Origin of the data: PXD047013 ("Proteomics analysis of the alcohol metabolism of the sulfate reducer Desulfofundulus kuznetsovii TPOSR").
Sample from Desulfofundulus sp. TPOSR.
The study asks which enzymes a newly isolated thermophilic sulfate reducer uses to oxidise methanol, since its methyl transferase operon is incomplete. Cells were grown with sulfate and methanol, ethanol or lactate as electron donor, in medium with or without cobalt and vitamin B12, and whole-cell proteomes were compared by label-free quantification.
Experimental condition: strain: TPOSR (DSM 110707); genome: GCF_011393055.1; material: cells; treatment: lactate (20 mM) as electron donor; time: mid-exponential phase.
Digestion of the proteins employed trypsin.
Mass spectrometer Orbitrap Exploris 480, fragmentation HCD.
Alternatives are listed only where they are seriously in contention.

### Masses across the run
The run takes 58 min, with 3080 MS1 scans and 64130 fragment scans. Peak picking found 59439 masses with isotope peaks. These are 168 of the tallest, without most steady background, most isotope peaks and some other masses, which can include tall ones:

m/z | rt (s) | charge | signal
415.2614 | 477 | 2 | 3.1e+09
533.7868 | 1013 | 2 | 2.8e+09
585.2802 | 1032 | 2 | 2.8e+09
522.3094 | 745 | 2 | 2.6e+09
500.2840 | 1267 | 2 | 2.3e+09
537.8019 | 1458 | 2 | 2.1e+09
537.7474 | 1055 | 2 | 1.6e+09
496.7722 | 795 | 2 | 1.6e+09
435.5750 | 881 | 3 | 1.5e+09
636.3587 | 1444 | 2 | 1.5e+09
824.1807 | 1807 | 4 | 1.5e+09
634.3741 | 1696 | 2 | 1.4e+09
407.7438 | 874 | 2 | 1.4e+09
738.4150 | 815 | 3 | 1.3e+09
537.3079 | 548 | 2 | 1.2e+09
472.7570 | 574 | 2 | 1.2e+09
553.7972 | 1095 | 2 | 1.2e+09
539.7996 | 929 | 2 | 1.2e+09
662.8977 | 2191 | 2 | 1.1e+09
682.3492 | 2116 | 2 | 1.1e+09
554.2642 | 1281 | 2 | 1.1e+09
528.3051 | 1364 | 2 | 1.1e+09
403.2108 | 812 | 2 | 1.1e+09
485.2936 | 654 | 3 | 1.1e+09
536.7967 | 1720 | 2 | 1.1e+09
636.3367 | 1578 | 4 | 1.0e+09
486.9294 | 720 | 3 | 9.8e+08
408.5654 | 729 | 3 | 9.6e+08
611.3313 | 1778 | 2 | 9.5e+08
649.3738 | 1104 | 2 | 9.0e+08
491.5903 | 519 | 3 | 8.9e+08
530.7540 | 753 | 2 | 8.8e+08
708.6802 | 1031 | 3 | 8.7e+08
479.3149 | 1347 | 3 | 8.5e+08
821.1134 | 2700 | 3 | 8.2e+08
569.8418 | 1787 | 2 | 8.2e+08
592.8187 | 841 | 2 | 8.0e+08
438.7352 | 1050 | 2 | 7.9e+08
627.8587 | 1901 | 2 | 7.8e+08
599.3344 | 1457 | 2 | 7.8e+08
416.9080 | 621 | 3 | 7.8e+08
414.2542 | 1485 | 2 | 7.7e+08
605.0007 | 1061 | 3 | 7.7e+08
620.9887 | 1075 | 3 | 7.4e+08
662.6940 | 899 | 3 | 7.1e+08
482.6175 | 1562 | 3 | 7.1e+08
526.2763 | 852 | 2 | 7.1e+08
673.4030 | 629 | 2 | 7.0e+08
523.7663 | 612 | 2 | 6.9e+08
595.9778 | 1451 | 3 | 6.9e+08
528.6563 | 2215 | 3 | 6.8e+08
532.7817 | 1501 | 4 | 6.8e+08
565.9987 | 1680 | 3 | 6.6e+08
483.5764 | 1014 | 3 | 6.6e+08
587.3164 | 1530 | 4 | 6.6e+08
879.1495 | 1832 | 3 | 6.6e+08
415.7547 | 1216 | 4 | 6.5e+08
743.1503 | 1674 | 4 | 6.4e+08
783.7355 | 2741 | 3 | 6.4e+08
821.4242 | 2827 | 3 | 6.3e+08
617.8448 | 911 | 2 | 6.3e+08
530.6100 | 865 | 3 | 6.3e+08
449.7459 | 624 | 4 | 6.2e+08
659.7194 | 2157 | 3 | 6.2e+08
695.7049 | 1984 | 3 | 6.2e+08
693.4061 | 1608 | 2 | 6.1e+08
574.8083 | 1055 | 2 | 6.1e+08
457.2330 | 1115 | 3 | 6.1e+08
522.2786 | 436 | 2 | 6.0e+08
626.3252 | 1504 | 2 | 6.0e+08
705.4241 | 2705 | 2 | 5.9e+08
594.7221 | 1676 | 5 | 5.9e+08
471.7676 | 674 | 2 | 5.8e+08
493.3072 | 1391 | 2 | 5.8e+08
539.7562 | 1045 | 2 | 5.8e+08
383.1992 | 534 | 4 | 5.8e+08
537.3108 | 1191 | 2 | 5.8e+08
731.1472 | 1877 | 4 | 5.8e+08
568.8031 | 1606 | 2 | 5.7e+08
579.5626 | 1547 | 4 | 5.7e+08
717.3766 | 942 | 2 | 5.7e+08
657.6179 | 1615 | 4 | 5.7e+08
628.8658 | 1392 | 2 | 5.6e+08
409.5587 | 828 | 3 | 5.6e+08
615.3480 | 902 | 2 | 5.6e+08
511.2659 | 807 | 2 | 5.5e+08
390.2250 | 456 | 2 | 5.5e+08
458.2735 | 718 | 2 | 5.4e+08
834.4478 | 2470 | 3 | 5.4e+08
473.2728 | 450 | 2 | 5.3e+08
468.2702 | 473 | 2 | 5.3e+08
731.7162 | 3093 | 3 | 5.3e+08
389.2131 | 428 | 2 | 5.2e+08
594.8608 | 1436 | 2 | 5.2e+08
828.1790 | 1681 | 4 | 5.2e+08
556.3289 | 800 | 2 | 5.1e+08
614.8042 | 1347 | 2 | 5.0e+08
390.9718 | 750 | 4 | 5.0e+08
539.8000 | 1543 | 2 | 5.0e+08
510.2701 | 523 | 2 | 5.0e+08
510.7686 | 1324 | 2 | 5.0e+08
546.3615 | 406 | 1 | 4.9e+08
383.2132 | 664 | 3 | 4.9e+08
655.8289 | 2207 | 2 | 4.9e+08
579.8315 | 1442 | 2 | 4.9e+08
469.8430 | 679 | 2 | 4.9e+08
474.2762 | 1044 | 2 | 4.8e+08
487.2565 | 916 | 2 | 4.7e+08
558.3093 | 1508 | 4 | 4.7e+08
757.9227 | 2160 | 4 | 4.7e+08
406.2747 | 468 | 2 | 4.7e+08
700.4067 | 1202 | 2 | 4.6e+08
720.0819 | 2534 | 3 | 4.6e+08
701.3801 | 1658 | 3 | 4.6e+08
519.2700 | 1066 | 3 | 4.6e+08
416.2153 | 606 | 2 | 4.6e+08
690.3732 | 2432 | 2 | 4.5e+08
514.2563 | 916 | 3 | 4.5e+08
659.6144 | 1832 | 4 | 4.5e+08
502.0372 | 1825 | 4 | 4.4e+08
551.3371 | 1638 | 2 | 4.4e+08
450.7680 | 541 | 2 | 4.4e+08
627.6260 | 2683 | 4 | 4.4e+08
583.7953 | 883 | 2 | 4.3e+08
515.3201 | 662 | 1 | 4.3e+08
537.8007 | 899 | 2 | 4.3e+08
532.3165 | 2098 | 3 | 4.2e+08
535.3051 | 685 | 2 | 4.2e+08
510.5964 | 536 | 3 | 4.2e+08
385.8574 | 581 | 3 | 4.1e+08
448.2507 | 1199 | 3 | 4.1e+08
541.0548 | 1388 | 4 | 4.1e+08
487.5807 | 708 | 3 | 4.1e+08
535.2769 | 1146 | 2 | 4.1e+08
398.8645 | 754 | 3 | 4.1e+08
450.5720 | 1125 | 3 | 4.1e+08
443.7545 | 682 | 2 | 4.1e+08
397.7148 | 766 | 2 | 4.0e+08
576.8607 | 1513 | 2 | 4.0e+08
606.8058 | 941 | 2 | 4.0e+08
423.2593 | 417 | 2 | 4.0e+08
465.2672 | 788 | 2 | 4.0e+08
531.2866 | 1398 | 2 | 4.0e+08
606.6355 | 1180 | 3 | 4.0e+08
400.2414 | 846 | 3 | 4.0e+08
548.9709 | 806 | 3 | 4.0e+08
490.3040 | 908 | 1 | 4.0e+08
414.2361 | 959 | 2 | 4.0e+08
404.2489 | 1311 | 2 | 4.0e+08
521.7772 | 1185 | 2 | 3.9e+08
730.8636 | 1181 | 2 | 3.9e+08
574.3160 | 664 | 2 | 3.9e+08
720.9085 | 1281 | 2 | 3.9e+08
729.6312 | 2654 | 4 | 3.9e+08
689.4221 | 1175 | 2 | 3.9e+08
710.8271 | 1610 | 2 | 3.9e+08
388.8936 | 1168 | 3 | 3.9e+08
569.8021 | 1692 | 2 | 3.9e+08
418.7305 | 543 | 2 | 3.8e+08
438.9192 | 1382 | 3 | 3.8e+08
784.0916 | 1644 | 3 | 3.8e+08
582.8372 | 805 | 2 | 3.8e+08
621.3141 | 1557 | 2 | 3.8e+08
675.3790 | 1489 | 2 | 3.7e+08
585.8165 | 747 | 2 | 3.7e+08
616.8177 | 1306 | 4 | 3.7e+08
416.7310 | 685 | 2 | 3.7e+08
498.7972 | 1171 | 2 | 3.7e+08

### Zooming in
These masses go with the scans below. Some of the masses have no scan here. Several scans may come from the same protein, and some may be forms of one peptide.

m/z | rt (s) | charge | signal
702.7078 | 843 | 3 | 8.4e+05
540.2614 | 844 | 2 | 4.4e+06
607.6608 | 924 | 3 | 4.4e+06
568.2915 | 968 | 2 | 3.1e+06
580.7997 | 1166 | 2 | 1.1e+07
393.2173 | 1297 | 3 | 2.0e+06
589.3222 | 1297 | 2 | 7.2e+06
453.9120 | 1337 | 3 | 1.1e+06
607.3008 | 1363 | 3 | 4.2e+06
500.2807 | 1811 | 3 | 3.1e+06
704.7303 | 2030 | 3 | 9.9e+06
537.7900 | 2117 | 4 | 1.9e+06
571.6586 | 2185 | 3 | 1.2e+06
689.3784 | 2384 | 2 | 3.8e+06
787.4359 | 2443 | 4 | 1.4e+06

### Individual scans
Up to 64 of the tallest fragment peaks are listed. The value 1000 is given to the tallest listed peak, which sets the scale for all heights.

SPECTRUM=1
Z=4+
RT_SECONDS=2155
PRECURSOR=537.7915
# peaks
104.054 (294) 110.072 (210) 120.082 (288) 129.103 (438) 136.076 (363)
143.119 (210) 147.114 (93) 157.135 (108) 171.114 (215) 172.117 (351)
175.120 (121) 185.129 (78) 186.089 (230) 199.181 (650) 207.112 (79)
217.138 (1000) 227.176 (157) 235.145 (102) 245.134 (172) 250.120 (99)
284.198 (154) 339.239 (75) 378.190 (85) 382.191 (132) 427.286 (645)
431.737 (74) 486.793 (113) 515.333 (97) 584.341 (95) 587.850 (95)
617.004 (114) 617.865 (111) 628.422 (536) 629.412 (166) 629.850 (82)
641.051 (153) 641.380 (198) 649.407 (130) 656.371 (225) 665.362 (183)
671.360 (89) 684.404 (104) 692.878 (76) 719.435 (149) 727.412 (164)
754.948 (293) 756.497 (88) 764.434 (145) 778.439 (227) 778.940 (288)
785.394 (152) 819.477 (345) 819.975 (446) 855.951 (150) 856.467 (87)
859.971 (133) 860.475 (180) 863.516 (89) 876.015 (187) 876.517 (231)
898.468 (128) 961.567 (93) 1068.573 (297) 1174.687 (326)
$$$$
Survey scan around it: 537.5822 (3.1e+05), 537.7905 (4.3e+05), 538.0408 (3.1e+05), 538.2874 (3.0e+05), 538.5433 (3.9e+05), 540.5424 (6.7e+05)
Assignment: MIANYPFHPTLVDFLNKK
Estimated confidence: 90%
From: DUF7744 domain-containing protein (SAMN02745219_00714, A0A1M6CPV5, Desulfofundulus thermosubterraneus)
Ions assigned: imm M (104.054), imm H (110.072), imm F (120.082), y(1)-H2O (129.103), imm Y (136.076), y(1) (147.114), y(5)+++ (217.138), b(2) (245.134), int(PFH) (382.191), y(10)++ (587.850), y(5) (649.407), y(11)++ (656.371), y(6) (764.434), y(13)++ (778.439), y(13)++ 13C (778.940), y(14)++ (859.971), y(14)++ 13C (860.475), y(7) (863.516), y(10) (1174.687)

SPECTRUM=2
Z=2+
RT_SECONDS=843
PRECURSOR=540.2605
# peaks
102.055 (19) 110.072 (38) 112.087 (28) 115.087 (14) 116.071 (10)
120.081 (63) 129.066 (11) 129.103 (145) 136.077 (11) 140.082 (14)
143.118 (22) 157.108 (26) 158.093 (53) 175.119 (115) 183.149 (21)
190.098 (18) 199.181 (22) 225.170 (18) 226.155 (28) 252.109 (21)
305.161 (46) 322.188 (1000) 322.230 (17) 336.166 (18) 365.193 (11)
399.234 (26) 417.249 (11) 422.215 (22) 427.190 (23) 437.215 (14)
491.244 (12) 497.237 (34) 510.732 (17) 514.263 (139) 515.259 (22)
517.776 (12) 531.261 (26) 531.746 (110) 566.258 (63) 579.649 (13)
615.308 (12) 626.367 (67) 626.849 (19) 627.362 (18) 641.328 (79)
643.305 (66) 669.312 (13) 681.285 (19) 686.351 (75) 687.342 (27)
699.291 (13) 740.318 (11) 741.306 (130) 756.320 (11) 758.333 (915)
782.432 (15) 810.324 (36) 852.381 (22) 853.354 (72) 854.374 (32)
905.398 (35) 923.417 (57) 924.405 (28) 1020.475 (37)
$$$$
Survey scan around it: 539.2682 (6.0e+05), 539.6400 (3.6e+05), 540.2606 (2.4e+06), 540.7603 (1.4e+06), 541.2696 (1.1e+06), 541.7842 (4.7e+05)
Assignment: unidentified

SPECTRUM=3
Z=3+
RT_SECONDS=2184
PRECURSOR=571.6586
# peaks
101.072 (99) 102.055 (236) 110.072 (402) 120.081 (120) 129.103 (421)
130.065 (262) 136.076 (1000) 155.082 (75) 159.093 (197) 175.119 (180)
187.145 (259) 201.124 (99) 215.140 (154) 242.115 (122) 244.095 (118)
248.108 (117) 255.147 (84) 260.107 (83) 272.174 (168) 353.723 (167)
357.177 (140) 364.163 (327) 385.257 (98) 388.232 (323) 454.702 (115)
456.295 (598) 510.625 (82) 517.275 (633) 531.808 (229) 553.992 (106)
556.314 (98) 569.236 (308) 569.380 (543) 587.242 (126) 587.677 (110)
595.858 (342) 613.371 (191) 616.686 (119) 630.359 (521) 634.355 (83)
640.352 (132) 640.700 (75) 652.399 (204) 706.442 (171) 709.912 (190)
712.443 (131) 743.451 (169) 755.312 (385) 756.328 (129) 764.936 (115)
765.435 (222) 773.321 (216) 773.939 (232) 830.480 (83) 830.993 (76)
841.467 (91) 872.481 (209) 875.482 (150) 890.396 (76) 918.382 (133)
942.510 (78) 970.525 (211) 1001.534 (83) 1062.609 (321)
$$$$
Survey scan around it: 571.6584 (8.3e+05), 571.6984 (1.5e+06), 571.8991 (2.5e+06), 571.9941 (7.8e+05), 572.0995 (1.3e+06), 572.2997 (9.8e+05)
Assignment: TLKAAQVEELLEAAAR
Estimated confidence: 99%
From: DUF7744 domain-containing protein (SAMN02745219_00714, A0A1M6CPV5, Desulfofundulus thermosubterraneus)
Ions assigned: imm Q (101.072), imm E (102.055), y(1) (175.119), a(2) (187.145), b(2) (215.140), int(QVE) (357.177), y(4) (388.232), y(5) (517.275), b(6) (613.371), y(6) (630.359), b(7) (712.443), y(7) (743.451), b(8) (841.467), y(8) (872.481), b(9) (970.525), y(9) (1001.534)
Probable co-eluting peptide: EGERDWYASTIQDIKGGELHIALPR (5+, m/z 571.70): y(2) (272.174), y(3) (385.257), y(4) (456.295), y(5) (569.380), b(5) (587.242), y(6) (706.442), b(6) (773.321), y(10) (1062.609)

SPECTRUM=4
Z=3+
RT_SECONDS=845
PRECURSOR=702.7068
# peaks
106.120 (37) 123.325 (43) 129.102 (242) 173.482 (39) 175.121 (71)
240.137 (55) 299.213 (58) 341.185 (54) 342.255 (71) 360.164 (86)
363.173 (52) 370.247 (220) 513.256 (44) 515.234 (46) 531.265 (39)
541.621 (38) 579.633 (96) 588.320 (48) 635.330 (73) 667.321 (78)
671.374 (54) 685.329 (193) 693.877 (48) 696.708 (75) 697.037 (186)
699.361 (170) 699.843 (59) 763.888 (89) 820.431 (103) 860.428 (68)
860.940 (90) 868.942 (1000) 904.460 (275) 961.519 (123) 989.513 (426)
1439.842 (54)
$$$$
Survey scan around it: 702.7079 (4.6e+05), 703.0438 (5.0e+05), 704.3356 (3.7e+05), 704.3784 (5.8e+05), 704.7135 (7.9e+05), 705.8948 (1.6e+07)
Assignment: KGLAPLEQGGTSHLEQRER
Estimated confidence: 90%
From: Cobyric acid synthase (cobQ, A0A1M6B9Z4, Desulfofundulus thermosubterraneus)
Ions assigned: y(1) (175.121), b(3) (299.213), a(4) (342.255), b(4) (370.247), y(4) (588.320), y(11)++ (635.330), parent-H2O+++ (696.708), parent-NH3+++ (697.037), y(12)++ (699.361), y(13)++ (763.888), y(14)++ (820.431), y(15)-NH3++ (860.428), y(15)++ (868.942), y(16)++ (904.460), y(18)++ (989.513)

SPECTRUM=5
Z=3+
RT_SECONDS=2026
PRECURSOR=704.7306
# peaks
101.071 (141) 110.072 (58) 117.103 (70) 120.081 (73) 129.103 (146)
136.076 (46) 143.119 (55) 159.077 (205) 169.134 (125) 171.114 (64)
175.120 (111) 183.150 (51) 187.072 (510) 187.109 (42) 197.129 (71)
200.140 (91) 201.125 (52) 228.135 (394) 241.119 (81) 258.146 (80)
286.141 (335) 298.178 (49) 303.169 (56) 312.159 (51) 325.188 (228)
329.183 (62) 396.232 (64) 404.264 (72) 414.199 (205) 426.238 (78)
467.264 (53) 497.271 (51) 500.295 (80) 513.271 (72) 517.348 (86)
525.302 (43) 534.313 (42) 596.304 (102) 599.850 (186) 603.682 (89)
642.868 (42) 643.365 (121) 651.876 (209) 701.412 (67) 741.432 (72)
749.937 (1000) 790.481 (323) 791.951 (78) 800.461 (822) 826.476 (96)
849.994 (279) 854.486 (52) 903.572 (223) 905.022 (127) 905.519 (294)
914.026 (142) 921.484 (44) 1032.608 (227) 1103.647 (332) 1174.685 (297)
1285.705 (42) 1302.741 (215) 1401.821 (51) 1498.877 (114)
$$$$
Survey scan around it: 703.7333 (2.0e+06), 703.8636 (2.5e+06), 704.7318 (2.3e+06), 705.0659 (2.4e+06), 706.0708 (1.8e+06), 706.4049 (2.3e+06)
Assignment: DAVQVTPVQAAEISSVLTKR
Estimated confidence: 99%
From: DUF7744 domain-containing protein (SAMN02745219_00714, A0A1M6CPV5, Desulfofundulus thermosubterraneus)
Ions assigned: imm Q (101.071), int(AV-CO) (143.119), a(2) (159.077), int(PV-CO) (169.134), int(AV) (171.114), y(1) (175.120), b(2) (187.072), int(SV) (187.109), int(PV) (197.129), int(VQ-CO) (200.140), int(VT) (201.125), int(VQ) (228.135), a(3) (258.146), b(3) (286.141), int(VTP) (298.178), int(PVQ) (325.188), int(QVT) (329.183), y(3) (404.264), b(4) (414.199), int(QVTP) (426.238), int(PVQAA) (467.264), b(5) (513.271), y(4) (517.348), b(6)-H2O (596.304), y(12)-H2O++ (642.868), y(12)-NH3++ (643.365), y(12)++ (651.876), y(13)++ (701.412), y(14)++ (749.937), y(7) (790.481), y(15)-NH3++ (791.951), y(15)++ (800.461), y(16)++ (849.994), y(8) (903.572), y(17)-H2O++ (905.022), y(17)-NH3++ (905.519), y(17)++ (914.026), y(9) (1032.608), y(10) (1103.647), y(11) (1174.685), y(12) (1302.741), y(13) (1401.821), y(14) (1498.877)

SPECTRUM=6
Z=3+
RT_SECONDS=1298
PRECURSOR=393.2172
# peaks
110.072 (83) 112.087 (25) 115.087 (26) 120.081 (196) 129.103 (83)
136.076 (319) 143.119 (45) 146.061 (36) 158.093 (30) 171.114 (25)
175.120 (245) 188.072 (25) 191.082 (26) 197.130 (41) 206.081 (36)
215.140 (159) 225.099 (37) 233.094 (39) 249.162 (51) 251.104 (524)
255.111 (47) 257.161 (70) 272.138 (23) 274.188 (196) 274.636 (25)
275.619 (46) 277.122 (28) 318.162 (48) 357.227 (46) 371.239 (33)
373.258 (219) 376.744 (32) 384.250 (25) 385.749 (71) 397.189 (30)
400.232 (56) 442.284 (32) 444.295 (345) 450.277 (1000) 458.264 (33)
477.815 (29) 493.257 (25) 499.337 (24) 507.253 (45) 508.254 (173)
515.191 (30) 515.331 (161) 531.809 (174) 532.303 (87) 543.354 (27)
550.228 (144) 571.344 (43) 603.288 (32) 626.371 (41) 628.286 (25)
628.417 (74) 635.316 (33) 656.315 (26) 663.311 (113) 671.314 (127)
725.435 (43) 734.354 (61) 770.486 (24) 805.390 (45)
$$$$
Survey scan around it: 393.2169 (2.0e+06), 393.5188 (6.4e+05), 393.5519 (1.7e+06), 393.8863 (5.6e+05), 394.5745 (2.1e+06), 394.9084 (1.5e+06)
Assignment: DYDRLAAVVR
Estimated confidence: 99%
From: Cobyric acid synthase (cobQ, A0A1M6B9Z4, Desulfofundulus thermosubterraneus)
Ions assigned: imm R-NH3 (112.087), imm Y (136.076), int(AV-CO) (143.119), y(1)-NH3 (158.093), int(AV) (171.114), y(1) (175.120), a(2) (251.104), y(2)-NH3 (257.161), int(DR) (272.138), y(2) (274.188), b(4)++ (275.619), y(3) (373.258), y(7)-NH3++ (384.250), y(4) (444.295), y(8)++ (450.277), b(9)-H2O++ (493.257), y(5) (515.331), y(9)++ (531.809), b(4) (550.228), y(6) (628.417), a(5) (635.316), b(5) (663.311), b(6) (734.354), b(7) (805.390)

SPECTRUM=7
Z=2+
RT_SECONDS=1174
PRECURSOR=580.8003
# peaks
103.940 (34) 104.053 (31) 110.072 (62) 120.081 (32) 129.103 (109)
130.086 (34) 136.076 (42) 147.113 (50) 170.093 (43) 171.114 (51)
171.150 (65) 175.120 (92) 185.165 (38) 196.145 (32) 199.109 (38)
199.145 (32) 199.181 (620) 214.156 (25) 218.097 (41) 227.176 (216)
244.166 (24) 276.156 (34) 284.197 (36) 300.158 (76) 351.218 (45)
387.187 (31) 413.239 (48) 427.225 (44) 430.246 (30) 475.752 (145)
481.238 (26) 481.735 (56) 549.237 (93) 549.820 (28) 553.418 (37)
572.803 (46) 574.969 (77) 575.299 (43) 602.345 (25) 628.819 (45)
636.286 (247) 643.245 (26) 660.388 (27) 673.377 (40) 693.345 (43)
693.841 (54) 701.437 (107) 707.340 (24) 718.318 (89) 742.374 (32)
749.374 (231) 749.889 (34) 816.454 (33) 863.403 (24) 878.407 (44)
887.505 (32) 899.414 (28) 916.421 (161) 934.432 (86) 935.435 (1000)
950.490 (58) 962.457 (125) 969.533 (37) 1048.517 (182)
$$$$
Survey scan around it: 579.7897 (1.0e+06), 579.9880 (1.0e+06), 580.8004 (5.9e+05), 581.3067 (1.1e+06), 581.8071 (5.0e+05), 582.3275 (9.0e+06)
Assignment: VVGYEIHMGR
Estimated confidence: 85%
From: Cobyric acid synthase (cobQ, A0A1M6B9Z4, Desulfofundulus thermosubterraneus)
Ions assigned: imm M (104.053), imm H (110.072), imm Y (136.076), a(2) (171.150), y(1) (175.120), b(2) (199.145), y(8)++ (481.735), y(6) (742.374), y(8) (962.457)

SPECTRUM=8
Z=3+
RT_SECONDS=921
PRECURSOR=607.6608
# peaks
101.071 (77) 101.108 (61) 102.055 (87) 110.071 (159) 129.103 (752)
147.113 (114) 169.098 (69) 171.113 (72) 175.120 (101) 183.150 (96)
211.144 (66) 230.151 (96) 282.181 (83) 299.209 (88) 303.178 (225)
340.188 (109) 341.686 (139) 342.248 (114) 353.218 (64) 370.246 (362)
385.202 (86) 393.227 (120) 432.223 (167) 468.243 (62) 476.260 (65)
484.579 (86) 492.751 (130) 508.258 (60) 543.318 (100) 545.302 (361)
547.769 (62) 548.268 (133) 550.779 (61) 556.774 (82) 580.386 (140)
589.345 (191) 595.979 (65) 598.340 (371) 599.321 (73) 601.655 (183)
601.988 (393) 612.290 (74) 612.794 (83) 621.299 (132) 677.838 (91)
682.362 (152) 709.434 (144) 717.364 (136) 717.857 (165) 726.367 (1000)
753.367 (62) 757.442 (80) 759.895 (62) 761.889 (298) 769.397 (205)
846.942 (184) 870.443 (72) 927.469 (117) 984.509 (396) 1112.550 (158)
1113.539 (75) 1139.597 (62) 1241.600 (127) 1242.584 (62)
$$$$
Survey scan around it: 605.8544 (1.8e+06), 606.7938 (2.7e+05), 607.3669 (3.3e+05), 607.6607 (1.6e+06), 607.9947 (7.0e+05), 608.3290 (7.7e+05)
Relative to scan 4, the neutral mass is about 285.14 Da lighter. Recurring here: that scan's b(3), b(4) and y(1). Moved by the same mass, divided by the ion's charge: that scan's y(4) to 303.178 (y(2) here), y(11)++ to 492.751 (y(9)++ here), y(15)++ to 726.367 (y(13)++ here), y(16)++ to 761.889 (y(14)++ here), y(18)++ to 846.942 (y(16)++ here).
Assignment: KGLAPLEQGGTSHLEQR
Estimated confidence: 99%
From: Cobyric acid synthase (cobQ, A0A1M6B9Z4, Desulfofundulus thermosubterraneus)
Ions assigned: imm Q (101.071), a(1) (101.108), imm E (102.055), imm H (110.071), b(2)-NH3 (169.098), int(GL) (171.113), y(1) (175.120), int(PL-CO) (183.150), int(PL) (211.144), b(3)-NH3 (282.181), b(3) (299.209), y(2) (303.178), int(PLE) (340.188), y(5)++ (341.686), a(4) (342.248), b(4)-NH3 (353.218), b(4) (370.246), y(6)++ (385.202), y(3) (432.223), int(PLEQ) (468.243), b(10)++ (476.260), y(9)++ (492.751), y(14)+++ (508.258), y(4) (545.302), y(10)-H2O++ (547.769), y(10)-NH3++ (548.268), y(10)++ (556.774), b(6) (580.386), parent-H2O+++ (601.655), parent-NH3+++ (601.988), y(11)-H2O++ (612.290), y(11)-NH3++ (612.794), y(11)++ (621.299), y(12)++ (677.838), y(5) (682.362), b(7) (709.434), y(13)-H2O++ (717.364), y(13)-NH3++ (717.857), y(13)++ (726.367), y(14)-NH3++ (753.367), b(15)++ (759.895), y(14)++ (761.889), y(6) (769.397), y(16)++ (846.942), y(7) (870.443), y(8) (927.469), y(10) (1112.550), b(12) (1139.597), y(11) (1241.600)

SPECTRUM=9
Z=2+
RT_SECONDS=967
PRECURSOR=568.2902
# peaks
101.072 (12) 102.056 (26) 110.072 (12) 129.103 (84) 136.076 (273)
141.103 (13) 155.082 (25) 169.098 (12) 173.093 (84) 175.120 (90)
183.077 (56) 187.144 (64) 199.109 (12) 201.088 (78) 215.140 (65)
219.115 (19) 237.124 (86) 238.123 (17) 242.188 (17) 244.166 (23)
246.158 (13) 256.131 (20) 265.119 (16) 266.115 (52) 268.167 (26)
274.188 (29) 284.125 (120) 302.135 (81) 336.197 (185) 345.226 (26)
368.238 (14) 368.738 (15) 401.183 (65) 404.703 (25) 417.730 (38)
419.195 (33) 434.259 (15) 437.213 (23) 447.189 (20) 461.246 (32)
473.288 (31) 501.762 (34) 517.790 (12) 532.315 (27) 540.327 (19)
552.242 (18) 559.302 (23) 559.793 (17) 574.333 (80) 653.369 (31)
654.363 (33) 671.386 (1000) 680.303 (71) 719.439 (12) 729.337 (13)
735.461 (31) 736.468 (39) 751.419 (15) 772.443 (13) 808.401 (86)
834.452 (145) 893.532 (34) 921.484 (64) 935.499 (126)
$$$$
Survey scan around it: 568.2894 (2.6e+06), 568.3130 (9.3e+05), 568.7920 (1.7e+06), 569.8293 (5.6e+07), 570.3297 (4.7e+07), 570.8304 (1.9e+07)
Assignment: EATYPTQGLR
Estimated confidence: 90%
From: DUF7744 domain-containing protein (SAMN02745219_00714, A0A1M6CPV5, Desulfofundulus thermosubterraneus)
Ions assigned: imm Q (101.072), a(1) (102.056), imm Y (136.076), a(2) (173.093), y(1) (175.120), b(2)-H2O (183.077), int(PT) (199.109), b(2) (201.088), int(TY-CO) (237.124), int(TY) (265.119), b(3)-H2O (284.125), b(3) (302.135), y(6)++ (336.197), y(3) (345.226), y(7)++ (417.730), b(4)-H2O (447.189), y(4) (473.288), y(5) (574.333), y(6)-H2O (653.369), y(6)-NH3 (654.363), y(6) (671.386), y(7) (834.452), y(8) (935.499)
Probable co-eluting peptide: TLIKQDFDR (2+, m/z 568.31): b(2) (215.140), y(3) (437.213), y(4) (552.242), y(5) (680.303), y(6) (808.401), y(7) (921.484)

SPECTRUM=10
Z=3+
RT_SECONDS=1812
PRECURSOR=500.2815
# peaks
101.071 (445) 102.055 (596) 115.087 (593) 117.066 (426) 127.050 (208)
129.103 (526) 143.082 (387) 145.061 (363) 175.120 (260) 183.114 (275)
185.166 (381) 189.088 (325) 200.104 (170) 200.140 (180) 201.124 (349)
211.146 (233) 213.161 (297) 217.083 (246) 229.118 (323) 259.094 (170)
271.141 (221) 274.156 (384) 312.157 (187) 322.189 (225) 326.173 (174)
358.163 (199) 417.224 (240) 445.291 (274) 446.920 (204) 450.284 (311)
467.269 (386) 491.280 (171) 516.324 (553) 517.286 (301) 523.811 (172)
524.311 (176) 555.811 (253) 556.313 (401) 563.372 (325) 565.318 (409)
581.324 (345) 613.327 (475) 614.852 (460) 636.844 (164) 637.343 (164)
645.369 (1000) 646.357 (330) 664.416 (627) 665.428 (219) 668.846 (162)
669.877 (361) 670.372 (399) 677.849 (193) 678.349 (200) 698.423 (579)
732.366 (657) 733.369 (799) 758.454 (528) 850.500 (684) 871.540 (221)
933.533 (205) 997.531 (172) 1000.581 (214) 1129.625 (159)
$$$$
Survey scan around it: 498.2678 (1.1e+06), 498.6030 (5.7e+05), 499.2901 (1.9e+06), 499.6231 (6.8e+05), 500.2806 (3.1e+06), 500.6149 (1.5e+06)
Assignment: AAQVEELLEAAARK
Estimated confidence: 99%
From: DUF7744 domain-containing protein (SAMN02745219_00714, A0A1M6CPV5, Desulfofundulus thermosubterraneus)
Ions assigned: imm Q (101.071), imm E (102.055), a(2) (115.087), y(1)-H2O (129.103), b(2) (143.082), b(3) (271.141), int(VEE) (358.163), y(4) (445.291), y(5) (516.324), y(10)-H2O++ (556.313), y(10)++ (565.318), y(11)++ (614.852), y(6) (645.369), y(12)-H2O++ (669.877), y(12)-NH3++ (670.372), y(7) (758.454), y(8) (871.540), y(9) (1000.581), y(10) (1129.625)
Probable co-eluting peptide: GSEDIM(ox)WTIKFR (3+, m/z 500.25): b(2) (145.061), y(1) (175.120), y(2) (322.189), y(3) (450.284), y(4) (563.372), y(5) (664.416), y(6) (850.500), y(7) (997.531)

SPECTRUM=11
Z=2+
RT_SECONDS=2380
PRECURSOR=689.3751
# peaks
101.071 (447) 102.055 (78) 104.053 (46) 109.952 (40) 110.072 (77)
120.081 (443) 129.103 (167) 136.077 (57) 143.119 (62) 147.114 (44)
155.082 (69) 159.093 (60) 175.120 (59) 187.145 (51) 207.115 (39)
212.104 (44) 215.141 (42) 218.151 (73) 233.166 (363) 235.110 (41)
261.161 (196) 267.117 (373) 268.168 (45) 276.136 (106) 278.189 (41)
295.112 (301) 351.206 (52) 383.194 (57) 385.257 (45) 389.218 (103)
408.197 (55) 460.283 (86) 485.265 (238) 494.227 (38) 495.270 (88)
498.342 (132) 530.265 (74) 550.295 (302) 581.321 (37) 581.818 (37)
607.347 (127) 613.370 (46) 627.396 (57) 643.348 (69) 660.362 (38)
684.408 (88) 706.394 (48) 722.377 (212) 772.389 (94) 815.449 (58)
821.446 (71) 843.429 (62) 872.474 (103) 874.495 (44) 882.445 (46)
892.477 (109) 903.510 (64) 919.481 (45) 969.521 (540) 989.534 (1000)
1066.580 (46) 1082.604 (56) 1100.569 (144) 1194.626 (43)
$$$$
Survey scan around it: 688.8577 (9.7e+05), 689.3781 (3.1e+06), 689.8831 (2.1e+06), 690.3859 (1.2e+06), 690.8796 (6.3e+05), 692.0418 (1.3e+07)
Assignment: LFQPAVDFLEAK
Estimated confidence: 99%
From: Cobyric acid synthase (cobQ, A0A1M6B9Z4, Desulfofundulus thermosubterraneus)
Ions assigned: imm Q (101.071), imm E (102.055), imm F (120.081), y(1)-H2O (129.103), y(1) (147.114), y(2) (218.151), a(2) (233.166), b(2) (261.161), int(PAV) (268.168), int(FQ) (276.136), int(PAVD) (383.194), b(3) (389.218), y(4) (460.283), y(9)++ (495.270), int(PAVDF) (530.265), y(10)-H2O++ (550.295), y(5) (607.347), int(PAVDFL) (643.348), y(6) (722.377), y(7) (821.446), y(8) (892.477), y(9) (989.534), y(10)-NH3 (1100.569)

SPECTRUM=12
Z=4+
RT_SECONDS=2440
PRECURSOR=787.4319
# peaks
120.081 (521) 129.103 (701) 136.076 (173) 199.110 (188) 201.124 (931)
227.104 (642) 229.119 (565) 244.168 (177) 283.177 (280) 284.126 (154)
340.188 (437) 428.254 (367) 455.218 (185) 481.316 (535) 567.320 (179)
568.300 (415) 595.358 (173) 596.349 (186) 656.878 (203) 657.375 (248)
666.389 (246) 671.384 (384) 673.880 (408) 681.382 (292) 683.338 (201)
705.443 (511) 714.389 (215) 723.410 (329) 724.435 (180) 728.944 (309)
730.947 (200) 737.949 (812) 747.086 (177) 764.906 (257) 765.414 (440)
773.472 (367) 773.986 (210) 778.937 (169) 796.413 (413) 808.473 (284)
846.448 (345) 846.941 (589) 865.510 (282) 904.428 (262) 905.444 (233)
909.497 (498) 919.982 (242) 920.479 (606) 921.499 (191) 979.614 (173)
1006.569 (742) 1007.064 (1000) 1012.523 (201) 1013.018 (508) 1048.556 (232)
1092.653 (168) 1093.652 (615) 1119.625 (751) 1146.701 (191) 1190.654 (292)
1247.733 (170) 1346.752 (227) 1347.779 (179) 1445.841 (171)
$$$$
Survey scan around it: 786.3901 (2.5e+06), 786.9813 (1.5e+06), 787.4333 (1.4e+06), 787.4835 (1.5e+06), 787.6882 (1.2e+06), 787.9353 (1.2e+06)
Assignment: no confident match

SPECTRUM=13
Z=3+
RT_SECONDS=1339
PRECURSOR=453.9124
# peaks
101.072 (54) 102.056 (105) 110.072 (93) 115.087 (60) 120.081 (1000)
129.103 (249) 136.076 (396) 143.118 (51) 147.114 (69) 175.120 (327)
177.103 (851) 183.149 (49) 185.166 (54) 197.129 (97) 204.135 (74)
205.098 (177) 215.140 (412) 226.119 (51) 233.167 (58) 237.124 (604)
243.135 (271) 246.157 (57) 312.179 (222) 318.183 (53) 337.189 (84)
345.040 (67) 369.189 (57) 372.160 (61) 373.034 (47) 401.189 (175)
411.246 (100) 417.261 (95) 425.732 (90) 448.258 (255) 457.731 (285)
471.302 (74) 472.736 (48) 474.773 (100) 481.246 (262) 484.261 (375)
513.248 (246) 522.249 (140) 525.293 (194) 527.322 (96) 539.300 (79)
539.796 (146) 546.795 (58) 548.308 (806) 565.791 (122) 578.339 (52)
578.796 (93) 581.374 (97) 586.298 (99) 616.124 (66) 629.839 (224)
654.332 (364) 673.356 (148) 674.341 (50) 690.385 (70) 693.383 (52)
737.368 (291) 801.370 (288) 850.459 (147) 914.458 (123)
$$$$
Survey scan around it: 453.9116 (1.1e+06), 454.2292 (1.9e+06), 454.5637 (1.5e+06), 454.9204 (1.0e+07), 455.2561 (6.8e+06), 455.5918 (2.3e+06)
Assignment: TYFDRVFAGRK
Estimated confidence: 90%
From: DUF7744 domain-containing protein (SAMN02745219_00714, A0A1M6CPV5, Desulfofundulus thermosubterraneus)
Ions assigned: imm F (120.081), y(1)-H2O (129.103), imm Y (136.076), y(1) (147.114), a(2) (237.124), y(7)++ (417.261), y(8)++ (474.773), y(9)-H2O++ (539.300), y(9)-NH3++ (539.796), y(9)++ (548.308), y(5) (578.339), y(10)++ (629.839)
Probable co-eluting peptide: GFIEIM(ox)ENVHR (3+, m/z 454.23): y(1) (175.120), b(2) (205.098), y(2) (312.179), b(3) (318.183), y(3) (411.246), y(4) (525.293), y(5) (654.332), y(6) (801.370), y(7) (914.458)

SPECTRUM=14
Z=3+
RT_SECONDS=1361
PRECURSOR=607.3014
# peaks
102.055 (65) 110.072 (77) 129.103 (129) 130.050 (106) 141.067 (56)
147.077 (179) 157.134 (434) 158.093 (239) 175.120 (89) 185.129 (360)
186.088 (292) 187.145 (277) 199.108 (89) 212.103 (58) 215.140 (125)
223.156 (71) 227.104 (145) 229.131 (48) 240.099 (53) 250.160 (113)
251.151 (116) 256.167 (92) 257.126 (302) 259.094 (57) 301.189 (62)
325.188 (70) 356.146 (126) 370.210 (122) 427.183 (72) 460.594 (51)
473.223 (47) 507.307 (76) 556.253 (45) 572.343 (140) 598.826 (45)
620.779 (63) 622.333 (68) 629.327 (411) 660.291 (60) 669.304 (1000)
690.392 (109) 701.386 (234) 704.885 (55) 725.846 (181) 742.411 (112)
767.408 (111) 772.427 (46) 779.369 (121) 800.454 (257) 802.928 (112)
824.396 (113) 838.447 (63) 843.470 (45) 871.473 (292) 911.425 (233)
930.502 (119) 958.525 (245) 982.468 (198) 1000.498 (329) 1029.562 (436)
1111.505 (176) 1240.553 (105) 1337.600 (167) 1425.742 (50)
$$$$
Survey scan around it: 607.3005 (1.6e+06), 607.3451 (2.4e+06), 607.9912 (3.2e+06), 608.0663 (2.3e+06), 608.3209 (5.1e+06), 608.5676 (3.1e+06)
Assignment: NAALLPEEASSDDFKGR
Estimated confidence: 99%
From: DUF7744 domain-containing protein (SAMN02745219_00714, A0A1M6CPV5, Desulfofundulus thermosubterraneus)
Ions assigned: imm E (102.055), a(2) (158.093), y(1) (175.120), b(2) (186.088), a(3) (229.131), b(3)-NH3 (240.099), b(3) (257.126), int(PEE) (356.146), b(4) (370.210), int(PEEA) (427.183), y(4) (507.307), y(10)++ (556.253), y(11)++ (620.779), y(5) (622.333), y(12)++ (669.304), y(13)++ (725.846), y(7) (824.396), y(8) (911.425), y(9) (982.468), y(10) (1111.505), y(11) (1240.553), y(12) (1337.600)
Probable co-eluting peptide: AIASAVEGTLGPK (2+, m/z 607.35): b(2) (185.129), b(3) (256.167), y(3) (301.189), y(6) (572.343), y(7) (701.386), y(8) (800.454), y(10) (958.525), y(11) (1029.562)

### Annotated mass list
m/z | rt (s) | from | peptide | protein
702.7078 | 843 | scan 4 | KGLAPLEQGGTSHLEQRER | cobQ
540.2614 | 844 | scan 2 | unknown | -
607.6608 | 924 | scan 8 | KGLAPLEQGGTSHLEQR | cobQ
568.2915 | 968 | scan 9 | EATYPTQGLR | DUF7744 domain-containing protein (A0A1M6CPV5)
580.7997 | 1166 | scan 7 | VVGYEIHMGR | cobQ
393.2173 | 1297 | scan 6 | DYDRLAAVVR | cobQ
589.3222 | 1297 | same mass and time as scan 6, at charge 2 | DYDRLAAVVR | cobQ
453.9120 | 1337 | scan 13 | TYFDRVFAGRK | DUF7744 domain-containing protein (A0A1M6CPV5)
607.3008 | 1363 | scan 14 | NAALLPEEASSDDFKGR | DUF7744 domain-containing protein (A0A1M6CPV5)
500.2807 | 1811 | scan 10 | AAQVEELLEAAARK | DUF7744 domain-containing protein (A0A1M6CPV5)
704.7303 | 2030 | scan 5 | DAVQVTPVQAAEISSVLTKR | DUF7744 domain-containing protein (A0A1M6CPV5)
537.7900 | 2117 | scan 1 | MIANYPFHPTLVDFLNKK | DUF7744 domain-containing protein (A0A1M6CPV5)
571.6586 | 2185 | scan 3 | TLKAAQVEELLEAAAR | DUF7744 domain-containing protein (A0A1M6CPV5)
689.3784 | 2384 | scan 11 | LFQPAVDFLEAK | cobQ
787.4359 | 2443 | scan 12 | unknown | -

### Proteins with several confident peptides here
- Scans 1, 3, 5, 9, 10, 13 and 14: 7 peptides of DUF7744 domain-containing protein (SAMN02745219_00714, A0A1M6CPV5, Desulfofundulus thermosubterraneus). These scans cover residues 55-64, 185-195, 293-312, 336-370 and 552-568 of its 1073 residues.
- Scans 4, 6, 7, 8 and 11: 5 peptides of Cobyric acid synthase (cobQ, A0A1M6B9Z4, Desulfofundulus thermosubterraneus). These scans cover residues 206-217, 399-408 and 468-496 of its 523 residues.